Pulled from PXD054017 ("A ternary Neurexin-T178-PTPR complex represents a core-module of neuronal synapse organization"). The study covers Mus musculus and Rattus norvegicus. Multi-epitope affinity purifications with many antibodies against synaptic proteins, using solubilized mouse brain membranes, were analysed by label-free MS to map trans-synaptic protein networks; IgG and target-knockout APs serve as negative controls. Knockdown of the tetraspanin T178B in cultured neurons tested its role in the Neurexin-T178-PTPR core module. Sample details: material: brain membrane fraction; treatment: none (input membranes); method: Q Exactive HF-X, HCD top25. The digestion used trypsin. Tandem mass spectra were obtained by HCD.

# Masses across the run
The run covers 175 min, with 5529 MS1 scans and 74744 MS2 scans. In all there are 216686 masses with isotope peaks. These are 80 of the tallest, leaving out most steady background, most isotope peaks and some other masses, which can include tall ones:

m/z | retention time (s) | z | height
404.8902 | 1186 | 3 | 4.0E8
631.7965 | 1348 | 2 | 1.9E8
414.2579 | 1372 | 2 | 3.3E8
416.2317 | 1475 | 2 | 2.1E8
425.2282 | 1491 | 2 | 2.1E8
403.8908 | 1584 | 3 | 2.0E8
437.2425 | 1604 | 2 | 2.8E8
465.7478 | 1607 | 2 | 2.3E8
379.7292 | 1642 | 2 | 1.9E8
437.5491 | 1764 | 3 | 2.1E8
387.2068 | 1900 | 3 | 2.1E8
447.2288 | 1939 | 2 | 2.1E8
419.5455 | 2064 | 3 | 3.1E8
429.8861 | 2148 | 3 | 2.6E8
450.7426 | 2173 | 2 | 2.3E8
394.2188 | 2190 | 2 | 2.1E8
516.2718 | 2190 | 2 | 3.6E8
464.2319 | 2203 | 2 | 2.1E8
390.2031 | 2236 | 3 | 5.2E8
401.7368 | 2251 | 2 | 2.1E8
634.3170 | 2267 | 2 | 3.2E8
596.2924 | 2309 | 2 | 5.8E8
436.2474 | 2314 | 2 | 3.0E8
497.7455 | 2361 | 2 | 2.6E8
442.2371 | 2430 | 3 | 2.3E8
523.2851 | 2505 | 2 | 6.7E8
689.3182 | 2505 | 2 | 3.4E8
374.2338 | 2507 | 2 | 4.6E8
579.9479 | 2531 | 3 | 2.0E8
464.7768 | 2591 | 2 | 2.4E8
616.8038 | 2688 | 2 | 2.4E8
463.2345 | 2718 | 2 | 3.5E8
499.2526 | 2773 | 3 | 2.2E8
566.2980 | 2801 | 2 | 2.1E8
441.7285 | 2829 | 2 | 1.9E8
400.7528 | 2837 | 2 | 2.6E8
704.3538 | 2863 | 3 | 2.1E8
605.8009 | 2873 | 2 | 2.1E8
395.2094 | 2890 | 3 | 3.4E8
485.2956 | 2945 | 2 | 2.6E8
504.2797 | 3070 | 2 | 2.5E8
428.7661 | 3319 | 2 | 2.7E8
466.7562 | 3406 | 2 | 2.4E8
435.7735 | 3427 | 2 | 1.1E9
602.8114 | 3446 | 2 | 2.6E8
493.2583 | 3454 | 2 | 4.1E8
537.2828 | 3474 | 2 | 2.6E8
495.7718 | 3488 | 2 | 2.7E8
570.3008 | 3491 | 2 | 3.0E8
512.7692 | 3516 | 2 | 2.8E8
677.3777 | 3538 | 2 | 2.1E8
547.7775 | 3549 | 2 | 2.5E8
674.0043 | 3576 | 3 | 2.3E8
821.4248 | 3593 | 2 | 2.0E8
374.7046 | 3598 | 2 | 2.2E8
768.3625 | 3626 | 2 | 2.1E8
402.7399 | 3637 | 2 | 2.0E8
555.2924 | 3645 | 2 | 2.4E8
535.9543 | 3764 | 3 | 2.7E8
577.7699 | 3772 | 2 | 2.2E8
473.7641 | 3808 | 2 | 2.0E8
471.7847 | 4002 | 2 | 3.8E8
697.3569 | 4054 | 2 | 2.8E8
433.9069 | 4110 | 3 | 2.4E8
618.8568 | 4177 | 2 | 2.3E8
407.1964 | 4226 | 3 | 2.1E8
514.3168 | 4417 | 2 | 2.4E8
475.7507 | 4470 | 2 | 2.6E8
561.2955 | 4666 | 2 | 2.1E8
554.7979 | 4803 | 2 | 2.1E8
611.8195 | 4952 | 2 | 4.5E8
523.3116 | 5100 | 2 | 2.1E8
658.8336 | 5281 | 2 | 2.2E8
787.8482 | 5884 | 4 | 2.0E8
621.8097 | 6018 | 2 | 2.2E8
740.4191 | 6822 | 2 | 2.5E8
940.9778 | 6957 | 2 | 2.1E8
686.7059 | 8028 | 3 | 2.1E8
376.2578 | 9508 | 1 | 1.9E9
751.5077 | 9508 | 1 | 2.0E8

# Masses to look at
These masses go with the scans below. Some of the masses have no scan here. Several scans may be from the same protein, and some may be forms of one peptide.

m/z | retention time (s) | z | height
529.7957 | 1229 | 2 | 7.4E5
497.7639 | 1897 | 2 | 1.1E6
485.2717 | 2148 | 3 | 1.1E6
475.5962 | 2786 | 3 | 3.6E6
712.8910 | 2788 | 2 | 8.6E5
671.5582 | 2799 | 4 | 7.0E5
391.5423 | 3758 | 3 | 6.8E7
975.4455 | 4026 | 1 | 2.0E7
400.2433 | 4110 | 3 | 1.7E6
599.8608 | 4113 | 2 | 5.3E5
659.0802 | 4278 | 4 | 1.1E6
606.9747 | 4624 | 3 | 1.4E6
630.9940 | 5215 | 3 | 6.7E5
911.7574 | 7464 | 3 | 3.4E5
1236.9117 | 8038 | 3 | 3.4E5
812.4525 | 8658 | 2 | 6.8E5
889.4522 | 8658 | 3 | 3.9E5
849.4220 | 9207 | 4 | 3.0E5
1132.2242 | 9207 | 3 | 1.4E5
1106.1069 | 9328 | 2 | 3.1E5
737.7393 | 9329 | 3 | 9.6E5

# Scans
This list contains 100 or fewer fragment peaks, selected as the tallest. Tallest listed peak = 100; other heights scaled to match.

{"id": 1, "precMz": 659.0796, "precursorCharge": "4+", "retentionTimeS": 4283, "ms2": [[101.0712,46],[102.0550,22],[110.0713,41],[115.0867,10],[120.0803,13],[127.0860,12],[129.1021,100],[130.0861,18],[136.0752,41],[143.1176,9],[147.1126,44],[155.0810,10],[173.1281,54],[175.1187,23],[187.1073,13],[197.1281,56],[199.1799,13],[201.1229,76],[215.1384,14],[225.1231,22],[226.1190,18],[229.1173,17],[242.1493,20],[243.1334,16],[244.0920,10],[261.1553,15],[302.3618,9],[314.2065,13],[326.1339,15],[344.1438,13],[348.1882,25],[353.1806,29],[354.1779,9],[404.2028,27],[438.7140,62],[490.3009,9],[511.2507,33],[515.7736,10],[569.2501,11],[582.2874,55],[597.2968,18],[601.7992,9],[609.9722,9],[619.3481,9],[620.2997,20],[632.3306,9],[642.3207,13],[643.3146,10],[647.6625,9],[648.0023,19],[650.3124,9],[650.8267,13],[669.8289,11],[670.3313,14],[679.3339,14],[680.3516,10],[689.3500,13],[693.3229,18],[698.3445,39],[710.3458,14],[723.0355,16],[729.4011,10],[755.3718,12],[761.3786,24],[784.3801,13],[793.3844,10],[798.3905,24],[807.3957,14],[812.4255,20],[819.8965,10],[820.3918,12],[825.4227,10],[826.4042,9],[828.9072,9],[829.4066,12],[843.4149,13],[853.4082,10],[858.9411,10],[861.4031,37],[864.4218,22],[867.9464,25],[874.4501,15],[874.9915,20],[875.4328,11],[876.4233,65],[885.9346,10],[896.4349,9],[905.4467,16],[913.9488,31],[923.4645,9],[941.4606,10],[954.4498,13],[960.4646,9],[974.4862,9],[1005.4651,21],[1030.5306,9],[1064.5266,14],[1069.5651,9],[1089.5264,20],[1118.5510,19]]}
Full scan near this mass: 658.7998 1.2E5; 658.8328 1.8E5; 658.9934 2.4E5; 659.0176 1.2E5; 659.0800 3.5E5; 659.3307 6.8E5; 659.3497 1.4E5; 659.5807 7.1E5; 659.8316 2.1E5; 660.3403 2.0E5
Proposed sequence: (pyro)-QLQDTKEQLEVHHSLGPQAYSNK (prob. 99%)
Source protein: Dystonin (Dst, Q91ZU6)
Peaks accounted for:
101.0712 → imm(Q)
102.0550 → imm(E)
110.0713 → imm(H)
129.1021 → y1-H2O
130.0861 → y1-NH3
136.0752 → imm(Y)
147.1126 → y1
197.1281 → a2
225.1231 → b2
261.1553 → y2
348.1882 → y3
353.1806 → b3
354.1779 → GPQA internal
404.2028 → y7++
511.2507 → y4
569.2501 → b5
582.2874 → y5
669.8289 → y12++
670.3313 → y12++ isotope
679.3339 → b6-H2O
693.3229 → y6-NH3
710.3458 → y6
798.3905 → a7
807.3957 → y7
819.8965 → b14-H2O++
820.3918 → b14-NH3++
826.4042 → b7
828.9072 → b14++
829.4066 → b14++ isotope
864.4218 → y8
905.4467 → b16-NH3++
913.9488 → b16++
954.4498 → b8
960.4646 → y9-NH3
1064.5266 → y10

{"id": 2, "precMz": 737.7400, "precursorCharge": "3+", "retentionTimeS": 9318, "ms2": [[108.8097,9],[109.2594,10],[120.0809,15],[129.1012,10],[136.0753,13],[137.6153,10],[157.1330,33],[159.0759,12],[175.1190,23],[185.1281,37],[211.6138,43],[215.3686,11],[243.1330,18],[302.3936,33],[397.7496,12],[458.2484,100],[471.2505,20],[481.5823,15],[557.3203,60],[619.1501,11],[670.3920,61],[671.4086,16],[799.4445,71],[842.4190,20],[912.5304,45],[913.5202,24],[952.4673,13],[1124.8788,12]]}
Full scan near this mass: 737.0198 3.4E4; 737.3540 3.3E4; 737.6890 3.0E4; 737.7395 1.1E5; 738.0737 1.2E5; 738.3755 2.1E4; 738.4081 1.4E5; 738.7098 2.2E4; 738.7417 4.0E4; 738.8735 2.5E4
Proposed sequence: ALVDSLNEVSSALLELVPWR (prob. 90%)
Source protein: Dystonin (Dst, Q91ZU6)
Peaks accounted for:
157.1330 → a2
159.0759 → SA internal
175.1190 → y1
185.1281 → b2
243.1330 → LE internal
458.2484 → y3
557.3203 → y4
670.3920 → y5
799.4445 → y6
842.4190 → b8
912.5304 → y7
913.5202 → y7 isotope

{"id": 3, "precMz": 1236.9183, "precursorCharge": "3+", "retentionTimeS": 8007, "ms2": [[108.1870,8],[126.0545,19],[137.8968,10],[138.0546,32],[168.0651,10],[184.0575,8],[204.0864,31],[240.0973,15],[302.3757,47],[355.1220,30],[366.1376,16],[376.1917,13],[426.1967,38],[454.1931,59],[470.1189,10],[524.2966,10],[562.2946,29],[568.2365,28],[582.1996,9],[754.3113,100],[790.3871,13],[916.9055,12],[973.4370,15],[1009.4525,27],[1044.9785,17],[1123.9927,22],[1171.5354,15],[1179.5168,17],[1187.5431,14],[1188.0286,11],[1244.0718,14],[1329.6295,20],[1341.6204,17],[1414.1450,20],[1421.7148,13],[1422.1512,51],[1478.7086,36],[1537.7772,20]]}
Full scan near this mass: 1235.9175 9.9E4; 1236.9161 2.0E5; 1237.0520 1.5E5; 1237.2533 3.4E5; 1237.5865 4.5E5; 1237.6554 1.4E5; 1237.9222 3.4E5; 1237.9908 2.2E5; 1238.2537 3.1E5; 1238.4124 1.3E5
Proposed sequence: (pyro)-QQDVNWLGQGLIQSAAANTC(cam)TQGLEHDLDSVNSR (prob. 90%)
Source protein: Dystonin (Dst, Q91ZU6)
Peaks accounted for:
240.0973 → b2
355.1220 → b3
376.1917 → y3
426.1967 → a4
454.1931 → b4
562.2946 → y5
568.2365 → b5
754.3113 → b6
790.3871 → y7
973.4370 → y17++
1171.5354 → y10
1187.5431 → y22++
1188.0286 → y22++ isotope
1244.0718 → y23++
1341.6204 → y12

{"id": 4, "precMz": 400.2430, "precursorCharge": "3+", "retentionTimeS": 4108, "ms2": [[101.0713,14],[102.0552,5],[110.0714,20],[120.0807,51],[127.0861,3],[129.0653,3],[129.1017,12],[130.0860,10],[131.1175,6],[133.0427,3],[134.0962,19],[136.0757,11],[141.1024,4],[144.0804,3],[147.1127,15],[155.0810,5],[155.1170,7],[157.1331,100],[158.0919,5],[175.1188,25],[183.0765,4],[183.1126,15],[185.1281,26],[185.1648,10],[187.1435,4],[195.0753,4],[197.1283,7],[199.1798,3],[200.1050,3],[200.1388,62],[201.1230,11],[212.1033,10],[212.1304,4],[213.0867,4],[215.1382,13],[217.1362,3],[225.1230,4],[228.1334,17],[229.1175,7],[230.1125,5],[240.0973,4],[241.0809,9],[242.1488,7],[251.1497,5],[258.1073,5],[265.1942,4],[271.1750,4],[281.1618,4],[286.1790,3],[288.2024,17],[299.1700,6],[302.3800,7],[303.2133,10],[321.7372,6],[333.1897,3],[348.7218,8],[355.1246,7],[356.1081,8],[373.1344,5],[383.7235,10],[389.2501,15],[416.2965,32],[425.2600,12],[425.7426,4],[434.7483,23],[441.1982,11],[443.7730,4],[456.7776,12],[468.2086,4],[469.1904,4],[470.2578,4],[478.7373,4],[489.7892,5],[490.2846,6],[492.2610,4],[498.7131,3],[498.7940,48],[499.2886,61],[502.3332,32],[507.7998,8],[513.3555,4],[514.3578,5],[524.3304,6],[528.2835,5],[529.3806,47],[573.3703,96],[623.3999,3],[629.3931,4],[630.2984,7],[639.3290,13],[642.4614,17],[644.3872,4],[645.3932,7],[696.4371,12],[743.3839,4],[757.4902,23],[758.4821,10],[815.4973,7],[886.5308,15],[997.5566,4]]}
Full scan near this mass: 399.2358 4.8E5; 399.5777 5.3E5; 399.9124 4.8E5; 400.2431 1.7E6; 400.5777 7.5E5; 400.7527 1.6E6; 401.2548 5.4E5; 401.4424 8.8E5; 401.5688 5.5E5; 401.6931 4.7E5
Proposed sequence: ALQEDILLRK (prob. 98%)
Source protein: Dystonin (Dst, Q91ZU6)
Peaks accounted for:
101.0713 → imm(Q)
102.0552 → imm(E)
129.1017 → y1-H2O
130.0860 → y1-NH3
147.1127 → y1
157.1331 → a2
185.1281 → b2
200.1388 → y3-NH3++
265.1942 → y4++
303.2133 → y2
321.7372 → y5++
355.1246 → QED-H2O internal
373.1344 → QED internal
416.2965 → y3
443.7730 → y7++
498.7940 → y8-H2O++
499.2886 → y8-NH3++
507.7998 → y8++
529.3806 → y4
642.4614 → y5
757.4902 → y6
758.4821 → y6 isotope
886.5308 → y7
997.5566 → y8-NH3

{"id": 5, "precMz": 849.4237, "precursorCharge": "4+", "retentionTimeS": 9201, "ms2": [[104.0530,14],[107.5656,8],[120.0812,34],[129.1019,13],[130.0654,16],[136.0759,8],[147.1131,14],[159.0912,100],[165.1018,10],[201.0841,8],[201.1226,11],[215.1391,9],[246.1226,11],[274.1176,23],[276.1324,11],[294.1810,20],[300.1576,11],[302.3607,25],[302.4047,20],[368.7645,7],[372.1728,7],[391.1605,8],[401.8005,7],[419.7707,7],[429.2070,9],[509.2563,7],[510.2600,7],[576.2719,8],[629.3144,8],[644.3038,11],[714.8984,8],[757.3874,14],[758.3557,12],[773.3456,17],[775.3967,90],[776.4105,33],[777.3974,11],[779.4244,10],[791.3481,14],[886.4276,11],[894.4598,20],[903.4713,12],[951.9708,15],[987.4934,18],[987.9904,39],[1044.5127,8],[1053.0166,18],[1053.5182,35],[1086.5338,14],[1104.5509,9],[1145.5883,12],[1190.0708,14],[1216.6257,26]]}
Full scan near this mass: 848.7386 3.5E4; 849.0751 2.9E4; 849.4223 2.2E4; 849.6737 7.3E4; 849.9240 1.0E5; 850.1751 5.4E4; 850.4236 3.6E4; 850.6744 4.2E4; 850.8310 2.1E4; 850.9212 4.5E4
Proposed sequence: FQDALESLLSWMADTEELVANQKPPSAEFK (prob. 90%)
Source protein: Dystonin (Dst, Q91ZU6)
Peaks accounted for:
104.0530 → imm(M)
120.0812 → imm(F)
129.1019 → y1-H2O
147.1131 → y1
159.0912 → imm(W)
201.0841 → AE internal
201.1226 → SL internal
246.1226 → SW-CO internal
274.1176 → SW internal
276.1324 → b2
294.1810 → y2
300.1576 → DAL internal
372.1728 → EEL internal
391.1605 → b3
714.8984 → y13++
757.3874 → y7-H2O
758.3557 → y7-NH3
773.3456 → b7-H2O
775.3967 → y7
776.4105 → y7 isotope
779.4244 → y14++
791.3481 → b7
886.4276 → b8-H2O
894.4598 → y16++
951.9708 → y17++
987.4934 → y18++
987.9904 → y18++ isotope
1044.5127 → y19-NH3++
1053.0166 → y19++
1053.5182 → y19++ isotope
1086.5338 → b10-H2O
1104.5509 → b10
1145.5883 → y10
1216.6257 → y11

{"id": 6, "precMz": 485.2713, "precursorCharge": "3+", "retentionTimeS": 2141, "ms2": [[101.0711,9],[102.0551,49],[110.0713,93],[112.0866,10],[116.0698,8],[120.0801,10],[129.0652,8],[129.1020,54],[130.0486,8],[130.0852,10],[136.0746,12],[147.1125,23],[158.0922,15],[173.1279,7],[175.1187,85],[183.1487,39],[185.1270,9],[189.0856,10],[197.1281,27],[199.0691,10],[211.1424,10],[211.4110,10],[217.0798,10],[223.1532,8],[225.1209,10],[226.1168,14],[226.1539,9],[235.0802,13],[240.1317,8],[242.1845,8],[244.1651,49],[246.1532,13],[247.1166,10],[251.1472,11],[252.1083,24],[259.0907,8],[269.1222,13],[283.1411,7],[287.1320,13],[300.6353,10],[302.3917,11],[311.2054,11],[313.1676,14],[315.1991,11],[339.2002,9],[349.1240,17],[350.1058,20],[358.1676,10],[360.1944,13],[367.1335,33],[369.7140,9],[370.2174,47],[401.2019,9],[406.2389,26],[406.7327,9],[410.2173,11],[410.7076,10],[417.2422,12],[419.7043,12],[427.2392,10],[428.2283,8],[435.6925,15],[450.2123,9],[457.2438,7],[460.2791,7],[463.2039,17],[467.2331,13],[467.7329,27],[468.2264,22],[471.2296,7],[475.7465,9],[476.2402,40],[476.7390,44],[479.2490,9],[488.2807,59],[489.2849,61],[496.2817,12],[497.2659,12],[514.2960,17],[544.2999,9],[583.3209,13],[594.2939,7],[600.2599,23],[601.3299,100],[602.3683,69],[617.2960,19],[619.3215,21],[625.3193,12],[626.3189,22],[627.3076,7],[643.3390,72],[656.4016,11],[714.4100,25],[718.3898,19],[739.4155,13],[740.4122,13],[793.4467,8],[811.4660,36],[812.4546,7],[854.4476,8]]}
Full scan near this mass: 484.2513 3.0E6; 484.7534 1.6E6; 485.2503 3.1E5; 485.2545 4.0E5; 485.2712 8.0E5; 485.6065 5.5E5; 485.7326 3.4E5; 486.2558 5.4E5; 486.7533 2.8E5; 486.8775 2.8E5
Proposed sequence: KLANSEPIGTQAPK (prob. 99%)
Source protein: Dystonin (Dst, Q91ZU6)
Peaks accounted for:
101.0711 → imm(Q)
102.0551 → imm(E)
129.1020 → y1-H2O
130.0852 → y1-NH3
147.1125 → y1
226.1539 → y2-H2O
242.1845 → b2
244.1651 → y2
269.1222 → GTQ-H2O internal
287.1320 → GTQ internal
313.1676 → b6-H2O++
315.1991 → y3
358.1676 → GTQA internal
406.2389 → y8++
427.2392 → b8++
496.2817 → b5-H2O
497.2659 → b5-NH3
514.2960 → b5
544.2999 → y5
583.3209 → y6-H2O
601.3299 → y6
625.3193 → b6-H2O
626.3189 → b6-NH3
643.3390 → b6
714.4100 → y7
793.4467 → y8-H2O
811.4660 → y8

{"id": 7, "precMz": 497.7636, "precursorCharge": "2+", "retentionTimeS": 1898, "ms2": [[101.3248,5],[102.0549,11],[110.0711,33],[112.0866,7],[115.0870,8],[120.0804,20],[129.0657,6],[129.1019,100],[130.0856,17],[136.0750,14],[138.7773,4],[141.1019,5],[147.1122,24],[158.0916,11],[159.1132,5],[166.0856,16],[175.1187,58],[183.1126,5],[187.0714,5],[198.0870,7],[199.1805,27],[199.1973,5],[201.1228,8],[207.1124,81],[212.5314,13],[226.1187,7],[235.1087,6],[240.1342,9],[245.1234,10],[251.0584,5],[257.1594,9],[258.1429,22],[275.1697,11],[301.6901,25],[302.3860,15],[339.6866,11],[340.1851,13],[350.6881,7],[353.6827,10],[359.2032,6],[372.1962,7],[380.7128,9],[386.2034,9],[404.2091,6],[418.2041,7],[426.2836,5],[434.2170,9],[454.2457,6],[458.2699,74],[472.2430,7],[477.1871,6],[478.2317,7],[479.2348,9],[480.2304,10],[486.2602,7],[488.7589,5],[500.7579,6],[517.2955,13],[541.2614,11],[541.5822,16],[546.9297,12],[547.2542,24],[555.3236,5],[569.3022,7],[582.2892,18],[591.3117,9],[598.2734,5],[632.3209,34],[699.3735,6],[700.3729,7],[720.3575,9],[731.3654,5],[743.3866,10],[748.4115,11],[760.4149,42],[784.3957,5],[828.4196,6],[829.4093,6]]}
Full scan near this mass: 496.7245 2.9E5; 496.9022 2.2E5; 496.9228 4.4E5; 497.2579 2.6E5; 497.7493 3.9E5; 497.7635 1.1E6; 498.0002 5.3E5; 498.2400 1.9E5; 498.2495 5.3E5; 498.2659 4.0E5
Proposed sequence: SFKDIEQK (prob. 98%)
Source protein: Dystonin (Dst, Q91ZU6)
Peaks accounted for:
102.0549 → imm(E)
120.0804 → imm(F)
129.1019 → y1-H2O
130.0856 → y1-NH3
147.1122 → y1
207.1124 → a2
235.1087 → b2
257.1594 → y2-H2O
258.1429 → y2-NH3
275.1697 → y2
372.1962 → y6-NH3++
380.7128 → y6++
386.2034 → y3-H2O
404.2091 → y3
454.2457 → y7++
478.2317 → b4
486.2602 → KDIE internal
488.7589 → parent-H2O++
517.2955 → y4
591.3117 → b5
632.3209 → y5
720.3575 → b6
743.3866 → y6-NH3
760.4149 → y6

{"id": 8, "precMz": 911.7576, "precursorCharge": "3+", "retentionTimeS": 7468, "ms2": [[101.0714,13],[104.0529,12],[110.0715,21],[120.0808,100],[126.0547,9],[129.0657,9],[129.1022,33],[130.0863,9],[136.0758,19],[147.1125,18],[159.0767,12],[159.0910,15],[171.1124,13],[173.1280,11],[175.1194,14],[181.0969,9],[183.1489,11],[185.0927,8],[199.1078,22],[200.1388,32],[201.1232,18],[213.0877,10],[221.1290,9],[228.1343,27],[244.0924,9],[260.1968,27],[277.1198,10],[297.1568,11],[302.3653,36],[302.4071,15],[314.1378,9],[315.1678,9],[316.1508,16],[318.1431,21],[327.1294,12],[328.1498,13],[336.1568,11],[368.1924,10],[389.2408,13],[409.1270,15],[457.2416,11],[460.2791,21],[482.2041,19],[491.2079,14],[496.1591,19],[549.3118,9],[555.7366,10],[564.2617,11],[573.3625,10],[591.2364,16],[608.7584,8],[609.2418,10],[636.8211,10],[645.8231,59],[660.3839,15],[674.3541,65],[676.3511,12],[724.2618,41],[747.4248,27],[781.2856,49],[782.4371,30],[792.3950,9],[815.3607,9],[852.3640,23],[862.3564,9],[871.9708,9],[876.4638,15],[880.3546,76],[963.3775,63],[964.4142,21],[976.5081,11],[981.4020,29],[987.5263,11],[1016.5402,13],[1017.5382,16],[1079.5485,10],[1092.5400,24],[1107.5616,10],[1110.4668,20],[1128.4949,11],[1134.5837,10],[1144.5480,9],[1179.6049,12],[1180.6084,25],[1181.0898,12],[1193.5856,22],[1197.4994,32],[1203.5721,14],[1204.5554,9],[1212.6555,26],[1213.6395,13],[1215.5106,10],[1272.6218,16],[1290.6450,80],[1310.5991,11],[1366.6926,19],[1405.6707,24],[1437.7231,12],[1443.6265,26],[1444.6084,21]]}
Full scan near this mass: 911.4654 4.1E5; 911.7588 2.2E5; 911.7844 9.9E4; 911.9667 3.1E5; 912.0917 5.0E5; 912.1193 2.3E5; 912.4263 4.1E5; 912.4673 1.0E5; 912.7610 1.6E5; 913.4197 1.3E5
Proposed sequence: C(cam)Q(-nh3)HSLDGVTFSLDPTESESSIAELK (prob. 75%)
Source protein: Dystonin (Dst, Q91ZU6), if the peptide is right
Peaks accounted for:
110.0715 → imm(H)
120.0808 → imm(F)
129.1022 → y1-H2O
130.0863 → y1-NH3
147.1125 → y1
171.1124 → PT-CO internal
173.1280 → SL-CO internal
181.0969 → PT-H2O internal
185.0927 → DP-CO internal
199.1078 → PT internal
201.1232 → SL internal
213.0877 → DP internal
260.1968 → y2
314.1378 → DPT internal
316.1508 → SLD internal
318.1431 → TFS-H2O internal
328.1498 → PTE internal
336.1568 → TFS internal
389.2408 → y3
409.1270 → b3
460.2791 → y4
482.2041 → b9-H2O++
491.2079 → b9++
496.1591 → b4
555.7366 → b10-H2O++
573.3625 → y5
591.2364 → b5-H2O
609.2418 → b5
636.8211 → y12-H2O++
645.8231 → y12++
660.3839 → y6
724.2618 → b6
747.4248 → y7
781.2856 → b7
852.3640 → a8
862.3564 → b8-H2O
876.4638 → y8
880.3546 → b8
981.4020 → b9
1092.5400 → y10
1110.4668 → b10-H2O
1128.4949 → b10
1193.5856 → y11
1197.4994 → b11-H2O
1215.5106 → b11
1272.6218 → y12-H2O
1290.6450 → y12
1310.5991 → b12-H2O
1405.6707 → y13
1443.6265 → b13
1444.6084 → b13 isotope

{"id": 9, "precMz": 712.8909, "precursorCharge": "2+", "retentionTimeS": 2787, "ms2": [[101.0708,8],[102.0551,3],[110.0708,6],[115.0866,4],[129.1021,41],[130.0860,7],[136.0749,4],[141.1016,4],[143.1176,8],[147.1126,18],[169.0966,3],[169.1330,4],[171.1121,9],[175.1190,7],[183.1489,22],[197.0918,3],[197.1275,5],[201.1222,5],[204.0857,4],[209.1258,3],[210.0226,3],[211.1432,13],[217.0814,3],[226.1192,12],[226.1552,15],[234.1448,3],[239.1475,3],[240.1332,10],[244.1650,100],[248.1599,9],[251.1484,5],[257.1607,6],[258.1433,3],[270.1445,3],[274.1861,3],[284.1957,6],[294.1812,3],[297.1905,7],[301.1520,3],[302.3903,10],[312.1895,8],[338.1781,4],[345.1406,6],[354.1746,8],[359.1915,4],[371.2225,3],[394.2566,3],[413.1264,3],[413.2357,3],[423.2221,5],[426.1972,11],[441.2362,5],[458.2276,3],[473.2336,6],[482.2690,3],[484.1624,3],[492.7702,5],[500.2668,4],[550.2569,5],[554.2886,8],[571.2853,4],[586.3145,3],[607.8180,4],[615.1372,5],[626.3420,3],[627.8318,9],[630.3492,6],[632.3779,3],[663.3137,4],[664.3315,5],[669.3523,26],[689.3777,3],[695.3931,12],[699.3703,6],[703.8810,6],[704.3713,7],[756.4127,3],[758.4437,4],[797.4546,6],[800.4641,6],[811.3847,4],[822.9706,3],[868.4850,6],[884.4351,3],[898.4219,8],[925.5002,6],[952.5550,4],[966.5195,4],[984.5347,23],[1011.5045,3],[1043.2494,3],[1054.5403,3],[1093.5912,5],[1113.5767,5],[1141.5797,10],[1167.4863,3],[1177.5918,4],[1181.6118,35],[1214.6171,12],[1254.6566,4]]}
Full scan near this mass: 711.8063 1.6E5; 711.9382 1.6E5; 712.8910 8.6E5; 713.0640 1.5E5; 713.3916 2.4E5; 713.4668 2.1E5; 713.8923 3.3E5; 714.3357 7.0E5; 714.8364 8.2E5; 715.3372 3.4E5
Proposed sequence: GLLSEQKPVGGDPK (prob. 99%)
Source protein: Dystonin (Dst, Q91ZU6)
Peaks accounted for:
101.0708 → imm(Q)
102.0551 → imm(E)
129.1021 → y1-H2O
130.0860 → y1-NH3
143.1176 → a2
147.1126 → y1
171.1121 → b2
226.1552 → y2-H2O
244.1650 → y2
284.1957 → b3
345.1406 → SEQ internal
359.1915 → y3
371.2225 → b4
426.1972 → PVGGD internal
458.2276 → LSEQ internal
473.2336 → y5
482.2690 → b5-H2O
500.2668 → b5
554.2886 → y6-H2O
571.2853 → y11++
627.8318 → y12++
669.3523 → y7
703.8810 → parent-H2O++
704.3713 → parent-NH3++
756.4127 → b7
797.4546 → y8
925.5002 → y9
952.5550 → b9
1054.5403 → y10
1141.5797 → y11
1181.6118 → b12
1254.6566 → y12

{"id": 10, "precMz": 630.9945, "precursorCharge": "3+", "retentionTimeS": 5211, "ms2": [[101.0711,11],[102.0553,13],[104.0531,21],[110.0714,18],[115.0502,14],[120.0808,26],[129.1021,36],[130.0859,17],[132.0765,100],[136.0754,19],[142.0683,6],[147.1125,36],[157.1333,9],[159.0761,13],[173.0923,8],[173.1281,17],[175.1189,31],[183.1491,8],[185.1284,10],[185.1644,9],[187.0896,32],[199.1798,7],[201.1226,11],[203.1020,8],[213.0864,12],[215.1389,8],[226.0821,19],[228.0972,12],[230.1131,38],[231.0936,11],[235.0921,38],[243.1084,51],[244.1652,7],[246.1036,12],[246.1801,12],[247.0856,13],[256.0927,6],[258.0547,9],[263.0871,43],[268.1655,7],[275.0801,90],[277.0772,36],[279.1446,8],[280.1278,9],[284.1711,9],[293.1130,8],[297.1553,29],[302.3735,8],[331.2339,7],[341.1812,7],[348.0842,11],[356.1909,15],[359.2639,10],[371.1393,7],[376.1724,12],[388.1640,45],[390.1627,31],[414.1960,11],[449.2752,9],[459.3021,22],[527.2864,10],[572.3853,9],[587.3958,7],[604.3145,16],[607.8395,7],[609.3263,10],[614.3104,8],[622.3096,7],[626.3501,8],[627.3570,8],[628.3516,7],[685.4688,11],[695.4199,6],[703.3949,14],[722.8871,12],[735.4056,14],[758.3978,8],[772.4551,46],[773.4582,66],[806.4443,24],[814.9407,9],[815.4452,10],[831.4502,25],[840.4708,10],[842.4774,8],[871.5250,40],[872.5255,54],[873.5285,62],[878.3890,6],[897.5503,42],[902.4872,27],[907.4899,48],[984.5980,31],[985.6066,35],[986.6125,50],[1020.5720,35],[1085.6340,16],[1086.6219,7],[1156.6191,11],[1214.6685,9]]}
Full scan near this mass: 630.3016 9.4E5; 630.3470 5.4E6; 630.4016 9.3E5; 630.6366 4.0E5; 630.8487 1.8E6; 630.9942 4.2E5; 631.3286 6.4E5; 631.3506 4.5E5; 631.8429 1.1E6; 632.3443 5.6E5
Proposed sequence: MMLATEETSPDLIGVKR (prob. 99%)
Source protein: Dystonin (Dst, Q91ZU6)
Peaks accounted for:
102.0553 → imm(E)
104.0531 → imm(M)
175.1189 → y1
235.0921 → a2
263.0871 → b2
376.1724 → b3
449.2752 → y8++
459.3021 → y4
572.3853 → y5
607.8395 → y11++
685.4688 → y6
722.8871 → y13++
758.3978 → y14++
806.4443 → y15-NH3++
814.9407 → y15++
815.4452 → y15++ isotope
897.5503 → y8
984.5980 → y9
985.6066 → y9 isotope
1085.6340 → y10
1086.6219 → y10 isotope
1214.6685 → y11
Likely also present: NQLTAMSSVLAK, 2+, precursor 631.84. Ions: y1 147.1125, b2 243.1084, y3 331.2339, b3 356.1909, y7 735.4056, y9 907.4899, y10 1020.5720

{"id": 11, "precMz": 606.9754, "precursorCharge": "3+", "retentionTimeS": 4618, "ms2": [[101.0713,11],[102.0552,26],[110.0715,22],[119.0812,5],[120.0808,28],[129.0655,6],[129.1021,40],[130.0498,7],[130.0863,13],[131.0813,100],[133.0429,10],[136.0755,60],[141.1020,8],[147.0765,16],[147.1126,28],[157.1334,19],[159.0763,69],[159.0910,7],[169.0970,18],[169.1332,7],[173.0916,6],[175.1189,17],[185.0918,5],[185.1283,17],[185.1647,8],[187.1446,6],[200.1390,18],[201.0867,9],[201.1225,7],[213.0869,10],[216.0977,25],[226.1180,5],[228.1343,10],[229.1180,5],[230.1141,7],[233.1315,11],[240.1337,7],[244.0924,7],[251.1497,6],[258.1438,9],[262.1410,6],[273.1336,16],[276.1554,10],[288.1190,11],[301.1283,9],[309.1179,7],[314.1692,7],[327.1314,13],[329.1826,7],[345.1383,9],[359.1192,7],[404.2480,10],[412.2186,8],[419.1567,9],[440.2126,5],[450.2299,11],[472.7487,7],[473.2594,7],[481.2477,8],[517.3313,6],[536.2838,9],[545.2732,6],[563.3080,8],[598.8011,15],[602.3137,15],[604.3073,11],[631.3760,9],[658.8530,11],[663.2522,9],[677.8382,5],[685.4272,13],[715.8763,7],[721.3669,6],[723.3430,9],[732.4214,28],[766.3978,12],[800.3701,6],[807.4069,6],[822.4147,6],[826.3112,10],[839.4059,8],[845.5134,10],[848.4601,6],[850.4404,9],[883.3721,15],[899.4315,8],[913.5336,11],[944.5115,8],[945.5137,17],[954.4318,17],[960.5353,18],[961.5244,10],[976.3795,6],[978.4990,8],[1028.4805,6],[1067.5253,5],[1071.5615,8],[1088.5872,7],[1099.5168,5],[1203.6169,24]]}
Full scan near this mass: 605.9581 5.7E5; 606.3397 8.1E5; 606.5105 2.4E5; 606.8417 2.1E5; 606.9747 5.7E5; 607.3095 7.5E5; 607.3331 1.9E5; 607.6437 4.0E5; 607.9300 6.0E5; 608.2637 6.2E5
Proposed sequence: SAETNIDQDITNLKEK (prob. 99%)
Source protein: Dystonin (Dst, Q91ZU6)
Peaks accounted for:
101.0713 → imm(Q)
102.0552 → imm(E)
129.1021 → y1-H2O
130.0863 → y1-NH3
131.0813 → a2
147.1126 → y1
159.0763 → b2
258.1438 → y2-H2O
276.1554 → y2
288.1190 → b3
327.1314 → ETN-H2O internal
329.1826 → TNI internal
345.1383 → ETN internal
359.1192 → DQD internal
404.2480 → y3
517.3313 → y4
536.2838 → y9-NH3++
602.3137 → y10++
631.3760 → y5
658.8530 → y11++
715.8763 → y12++
732.4214 → y6
766.3978 → y13++
822.4147 → y14-NH3++
845.5134 → y7
960.5353 → y8
961.5244 → y8 isotope
1071.5615 → y9-NH3
1088.5872 → y9
1203.6169 → y10
Likely also present: HSYSGMYLC(cam)C(cam)LSTSR, 3+, precursor 607.93. Ions: y1 175.1189, y4 450.2299, y5 563.3080, b6 663.2522, y6 723.3430, b7 826.3112, y7 883.3721

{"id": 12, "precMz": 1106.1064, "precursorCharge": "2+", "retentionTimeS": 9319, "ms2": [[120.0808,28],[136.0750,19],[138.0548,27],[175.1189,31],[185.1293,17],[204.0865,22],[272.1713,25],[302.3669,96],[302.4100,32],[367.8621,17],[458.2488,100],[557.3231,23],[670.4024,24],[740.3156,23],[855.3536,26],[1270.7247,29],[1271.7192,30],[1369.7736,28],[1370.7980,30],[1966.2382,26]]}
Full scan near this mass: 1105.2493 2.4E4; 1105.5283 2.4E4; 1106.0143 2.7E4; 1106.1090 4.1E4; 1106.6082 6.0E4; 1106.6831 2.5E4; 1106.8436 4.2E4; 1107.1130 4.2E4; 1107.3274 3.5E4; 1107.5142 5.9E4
Same neutral mass as scan 2, at another charge and at about the same time. Recurring here: that scan's b2, y1, y3, y4 and y5.
Proposed sequence: ALVDSLNEVSSALLELVPWR (prob. 90%)
Source protein: Dystonin (Dst, Q91ZU6)
Peaks accounted for:
175.1189 → y1
185.1293 → b2
458.2488 → y3
557.3231 → y4
670.4024 → y5
1270.7247 → y11
1271.7192 → y11 isotope
1369.7736 → y12
1370.7980 → y12 isotope

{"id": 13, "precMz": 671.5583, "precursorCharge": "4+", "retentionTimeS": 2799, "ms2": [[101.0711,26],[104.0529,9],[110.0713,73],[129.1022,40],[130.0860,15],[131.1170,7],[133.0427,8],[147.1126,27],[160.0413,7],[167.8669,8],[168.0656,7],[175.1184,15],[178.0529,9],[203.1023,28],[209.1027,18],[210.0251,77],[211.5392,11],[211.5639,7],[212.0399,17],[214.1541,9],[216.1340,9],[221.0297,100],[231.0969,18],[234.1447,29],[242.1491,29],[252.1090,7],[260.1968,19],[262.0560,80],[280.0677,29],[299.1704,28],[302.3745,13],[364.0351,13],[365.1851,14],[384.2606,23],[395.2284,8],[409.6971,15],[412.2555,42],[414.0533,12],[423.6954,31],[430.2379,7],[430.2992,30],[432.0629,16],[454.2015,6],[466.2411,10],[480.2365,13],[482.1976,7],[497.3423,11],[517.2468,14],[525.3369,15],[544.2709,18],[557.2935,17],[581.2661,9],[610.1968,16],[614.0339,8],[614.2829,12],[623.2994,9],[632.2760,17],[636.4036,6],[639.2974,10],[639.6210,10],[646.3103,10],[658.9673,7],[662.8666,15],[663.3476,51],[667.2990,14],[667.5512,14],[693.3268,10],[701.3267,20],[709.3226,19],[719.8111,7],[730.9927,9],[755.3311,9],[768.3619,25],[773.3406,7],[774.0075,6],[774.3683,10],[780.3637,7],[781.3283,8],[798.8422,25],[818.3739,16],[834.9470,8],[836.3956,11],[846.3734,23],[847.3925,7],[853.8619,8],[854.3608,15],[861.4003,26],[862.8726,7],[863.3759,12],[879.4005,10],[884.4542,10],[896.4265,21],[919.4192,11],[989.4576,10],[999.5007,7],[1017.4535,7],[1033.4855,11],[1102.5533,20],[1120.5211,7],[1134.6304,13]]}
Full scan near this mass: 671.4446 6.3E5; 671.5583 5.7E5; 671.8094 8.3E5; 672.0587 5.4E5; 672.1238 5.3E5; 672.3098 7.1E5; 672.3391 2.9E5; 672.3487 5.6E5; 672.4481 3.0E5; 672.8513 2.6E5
Proposed sequence: TENHVQHLQSAC(cam)ASSHQFQQMSK (prob. 99%)
Source protein: Dystonin (Dst, Q91ZU6)
Peaks accounted for:
101.0711 → imm(Q)
104.0529 → imm(M)
110.0713 → imm(H)
129.1022 → y1-H2O
130.0860 → y1-NH3
133.0427 → imm(C(cam))
147.1126 → y1
203.1023 → a2
216.1340 → y2-H2O
231.0969 → b2
234.1447 → y2
365.1851 → y3
423.6954 → b7++
454.2015 → a4
466.2411 → HLQS internal
480.2365 → b8++
482.1976 → b4
517.2468 → y8++
544.2709 → b9++
581.2661 → b5
614.0339 → y21++++
614.2829 → y21++++ isotope
623.2994 → b11++
658.9673 → y17+++
667.2990 → parent-NH3++++
667.5512 → parent-NH3++++ isotope
709.3226 → b6
719.8111 → y12++
730.9927 → b19+++
755.3311 → y13++
768.3619 → y6
773.3406 → b14-H2O++
780.3637 → y20+++
798.8422 → y14++
818.3739 → y21+++
846.3734 → b7
853.8619 → y15-H2O++
854.3608 → y15-NH3++
861.4003 → y22+++
862.8726 → y15++
863.3759 → y15++ isotope
879.4005 → y7-NH3
896.4265 → y7
919.4192 → y16++
1033.4855 → y8
1120.5211 → y9

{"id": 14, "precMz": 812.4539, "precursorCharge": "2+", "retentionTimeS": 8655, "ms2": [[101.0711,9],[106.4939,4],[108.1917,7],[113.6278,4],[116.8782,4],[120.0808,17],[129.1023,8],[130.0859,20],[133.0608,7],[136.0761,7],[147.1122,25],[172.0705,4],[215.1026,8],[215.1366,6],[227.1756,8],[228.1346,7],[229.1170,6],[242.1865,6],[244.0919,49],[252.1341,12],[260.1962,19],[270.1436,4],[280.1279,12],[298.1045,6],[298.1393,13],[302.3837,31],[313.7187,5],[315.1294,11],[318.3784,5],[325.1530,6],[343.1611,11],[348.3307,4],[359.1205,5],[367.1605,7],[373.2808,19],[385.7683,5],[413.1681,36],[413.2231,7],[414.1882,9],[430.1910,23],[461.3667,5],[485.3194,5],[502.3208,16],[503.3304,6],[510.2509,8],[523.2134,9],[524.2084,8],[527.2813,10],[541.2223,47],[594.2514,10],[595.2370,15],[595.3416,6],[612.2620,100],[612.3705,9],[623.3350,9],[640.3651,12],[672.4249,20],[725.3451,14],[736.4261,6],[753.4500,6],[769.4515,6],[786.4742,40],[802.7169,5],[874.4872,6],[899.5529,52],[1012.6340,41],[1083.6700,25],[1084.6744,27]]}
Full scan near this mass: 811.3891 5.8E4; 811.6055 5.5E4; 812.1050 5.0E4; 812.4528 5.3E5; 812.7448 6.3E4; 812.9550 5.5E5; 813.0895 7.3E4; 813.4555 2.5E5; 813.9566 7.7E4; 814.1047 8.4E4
Proposed sequence: (pyro)-QSVDQALLNGLELLK (prob. 99%)
Source protein: Dystonin (Dst, Q91ZU6)
Peaks accounted for:
101.0711 → imm(Q)
129.1023 → y1-H2O
130.0859 → y1-NH3
147.1122 → y1
172.0705 → NG internal
215.1026 → VD internal
227.1756 → LL internal
228.1346 → LN internal
242.1865 → y2-H2O
244.0919 → DQ internal
260.1962 → y2
270.1436 → a3
280.1279 → b3-H2O
298.1393 → b3
315.1294 → DQA internal
343.1611 → VDQ internal
373.2808 → y3
413.1681 → b4
430.1910 → SVDQ internal
502.3208 → y4
503.3304 → y4 isotope
523.2134 → b5-H2O
541.2223 → b5
594.2514 → b6-H2O
595.2370 → b6-NH3
612.2620 → b6
672.4249 → y6
725.3451 → b7
769.4515 → y7-NH3
786.4742 → y7
899.5529 → y8
1012.6340 → y9
1083.6700 → y10
1084.6744 → y10 isotope

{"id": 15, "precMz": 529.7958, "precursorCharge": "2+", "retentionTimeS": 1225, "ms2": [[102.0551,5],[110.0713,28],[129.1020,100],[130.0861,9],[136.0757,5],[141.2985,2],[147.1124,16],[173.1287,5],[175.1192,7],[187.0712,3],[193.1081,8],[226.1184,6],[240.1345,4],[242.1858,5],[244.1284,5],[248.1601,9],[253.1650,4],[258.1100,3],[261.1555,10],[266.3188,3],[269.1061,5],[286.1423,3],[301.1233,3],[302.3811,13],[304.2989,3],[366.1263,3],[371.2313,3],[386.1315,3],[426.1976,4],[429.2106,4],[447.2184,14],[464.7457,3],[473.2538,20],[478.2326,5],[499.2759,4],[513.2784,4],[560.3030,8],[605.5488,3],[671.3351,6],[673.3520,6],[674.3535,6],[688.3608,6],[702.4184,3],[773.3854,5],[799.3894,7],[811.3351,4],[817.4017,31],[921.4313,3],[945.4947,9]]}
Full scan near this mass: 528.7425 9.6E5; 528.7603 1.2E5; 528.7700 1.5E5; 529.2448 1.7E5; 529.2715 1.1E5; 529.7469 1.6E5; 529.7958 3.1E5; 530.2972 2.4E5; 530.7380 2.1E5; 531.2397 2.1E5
Proposed sequence: IKEQIGENK (prob. 99%)
Source protein: Dystonin (Dst, Q91ZU6)
Peaks accounted for:
102.0551 → imm(E)
129.1020 → y1-H2O
130.0861 → y1-NH3
147.1124 → y1
242.1858 → b2
244.1284 → y2-NH3
261.1555 → y2
371.2313 → b3
429.2106 → y4-H2O
447.2184 → y4
473.2538 → y8++
560.3030 → y5
671.3351 → y6-NH3
688.3608 → y6
799.3894 → y7-H2O
817.4017 → y7
945.4947 → y8

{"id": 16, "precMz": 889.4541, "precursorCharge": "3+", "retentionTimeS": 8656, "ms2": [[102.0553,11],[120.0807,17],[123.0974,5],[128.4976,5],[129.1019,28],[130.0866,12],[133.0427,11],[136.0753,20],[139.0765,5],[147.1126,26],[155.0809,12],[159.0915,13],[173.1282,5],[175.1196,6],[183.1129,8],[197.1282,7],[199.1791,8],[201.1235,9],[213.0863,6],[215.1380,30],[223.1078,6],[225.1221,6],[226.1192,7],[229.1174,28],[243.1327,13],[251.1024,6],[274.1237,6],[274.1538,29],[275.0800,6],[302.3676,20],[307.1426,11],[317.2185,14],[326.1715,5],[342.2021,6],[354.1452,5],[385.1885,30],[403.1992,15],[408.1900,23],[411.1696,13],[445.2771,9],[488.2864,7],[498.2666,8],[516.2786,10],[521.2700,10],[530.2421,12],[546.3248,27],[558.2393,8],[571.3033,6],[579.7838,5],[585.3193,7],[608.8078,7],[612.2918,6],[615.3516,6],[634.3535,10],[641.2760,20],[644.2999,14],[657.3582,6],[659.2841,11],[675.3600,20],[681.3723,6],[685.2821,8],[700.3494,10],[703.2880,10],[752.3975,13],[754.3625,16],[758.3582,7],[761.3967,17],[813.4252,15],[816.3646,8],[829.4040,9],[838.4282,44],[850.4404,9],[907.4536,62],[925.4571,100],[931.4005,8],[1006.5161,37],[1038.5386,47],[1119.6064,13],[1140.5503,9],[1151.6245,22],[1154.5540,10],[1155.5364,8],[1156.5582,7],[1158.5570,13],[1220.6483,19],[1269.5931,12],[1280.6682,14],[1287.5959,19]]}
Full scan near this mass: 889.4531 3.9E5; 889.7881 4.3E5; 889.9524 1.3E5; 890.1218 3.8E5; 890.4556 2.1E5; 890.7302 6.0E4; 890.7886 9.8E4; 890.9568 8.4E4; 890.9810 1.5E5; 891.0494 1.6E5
Proposed sequence: ELC(cam)NWLDKVEVELLSYETQGLK (prob. 99%)
Source protein: Dystonin (Dst, Q91ZU6)
Peaks accounted for:
102.0553 → a1
129.1019 → y1-H2O
130.0866 → y1-NH3
133.0427 → imm(C(cam))
136.0753 → imm(Y)
147.1126 → y1
159.0915 → imm(W)
173.1282 → LS-CO internal
183.1129 → LS-H2O internal
201.1235 → LS internal
215.1380 → a2
223.1078 → SY-CO internal
225.1221 → b2-H2O
229.1174 → LD internal
243.1327 → b2
251.1024 → SY internal
274.1237 → LC(cam) internal
275.0800 → C(cam)N internal
317.2185 → y3
342.2021 → VEL internal
445.2771 → y4
530.2421 → b8++
546.3248 → y5
579.7838 → b9++
644.2999 → b10++
657.3582 → y6-H2O
675.3600 → y6
681.3723 → y12-H2O++
685.2821 → b5-H2O
703.2880 → b5
758.3582 → b12++
816.3646 → b6
838.4282 → y7
907.4536 → y8-H2O
925.4571 → y8
931.4005 → b7
1038.5386 → y9
1140.5503 → b9-H2O
1151.6245 → y10
1158.5570 → b9
1269.5931 → b10-H2O
1280.6682 → y11
1287.5959 → b10

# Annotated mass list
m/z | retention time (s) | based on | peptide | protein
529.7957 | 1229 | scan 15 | IKEQIGENK | Dst
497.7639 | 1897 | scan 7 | SFKDIEQK | Dst
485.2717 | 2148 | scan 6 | KLANSEPIGTQAPK | Dst
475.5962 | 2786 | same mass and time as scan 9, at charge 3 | GLLSEQKPVGGDPK | Dst
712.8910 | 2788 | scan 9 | GLLSEQKPVGGDPK | Dst
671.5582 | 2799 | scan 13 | TENHVQHLQSAC(cam)ASSHQFQQMSK | Dst
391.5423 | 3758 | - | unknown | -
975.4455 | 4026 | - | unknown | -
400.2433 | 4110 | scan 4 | ALQEDILLRK | Dst
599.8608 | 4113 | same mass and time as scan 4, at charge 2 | ALQEDILLRK | Dst
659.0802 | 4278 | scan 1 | (pyro)-QLQDTKEQLEVHHSLGPQAYSNK | Dst
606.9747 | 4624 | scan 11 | SAETNIDQDITNLKEK | Dst
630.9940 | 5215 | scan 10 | MMLATEETSPDLIGVKR | Dst
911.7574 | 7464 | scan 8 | C(cam)Q(-nh3)HSLDGVTFSLDPTESESSIAELK (uncertain) | Dst, if the peptide is right
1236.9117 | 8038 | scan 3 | (pyro)-QQDVNWLGQGLIQSAAANTC(cam)TQGLEHDLDSVNSR | Dst
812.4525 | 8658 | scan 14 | (pyro)-QSVDQALLNGLELLK | Dst
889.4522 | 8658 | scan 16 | ELC(cam)NWLDKVEVELLSYETQGLK | Dst
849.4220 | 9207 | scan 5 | FQDALESLLSWMADTEELVANQKPPSAEFK | Dst
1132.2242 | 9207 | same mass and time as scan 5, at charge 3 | FQDALESLLSWMADTEELVANQKPPSAEFK | Dst
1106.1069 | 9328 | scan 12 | ALVDSLNEVSSALLELVPWR | Dst
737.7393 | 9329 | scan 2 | ALVDSLNEVSSALLELVPWR | Dst

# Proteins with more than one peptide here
- Scans 1, 2, 3, 4, 5, 6, 7, 9, 10, 11, 12, 13, 14, 15 and 16: 14 peptides of Dystonin (Dst, Q91ZU6). These scans cover residues 4757-4787, 5008-5030, 5168-5184, 5270-5303, 5328-5357, 5454-5467, 5477-5501, 5552-5573, 5596-5615, 5903-5911, 6220-6233 and 6382-6397 of its 7393 residues. Scan 8 may belong here too.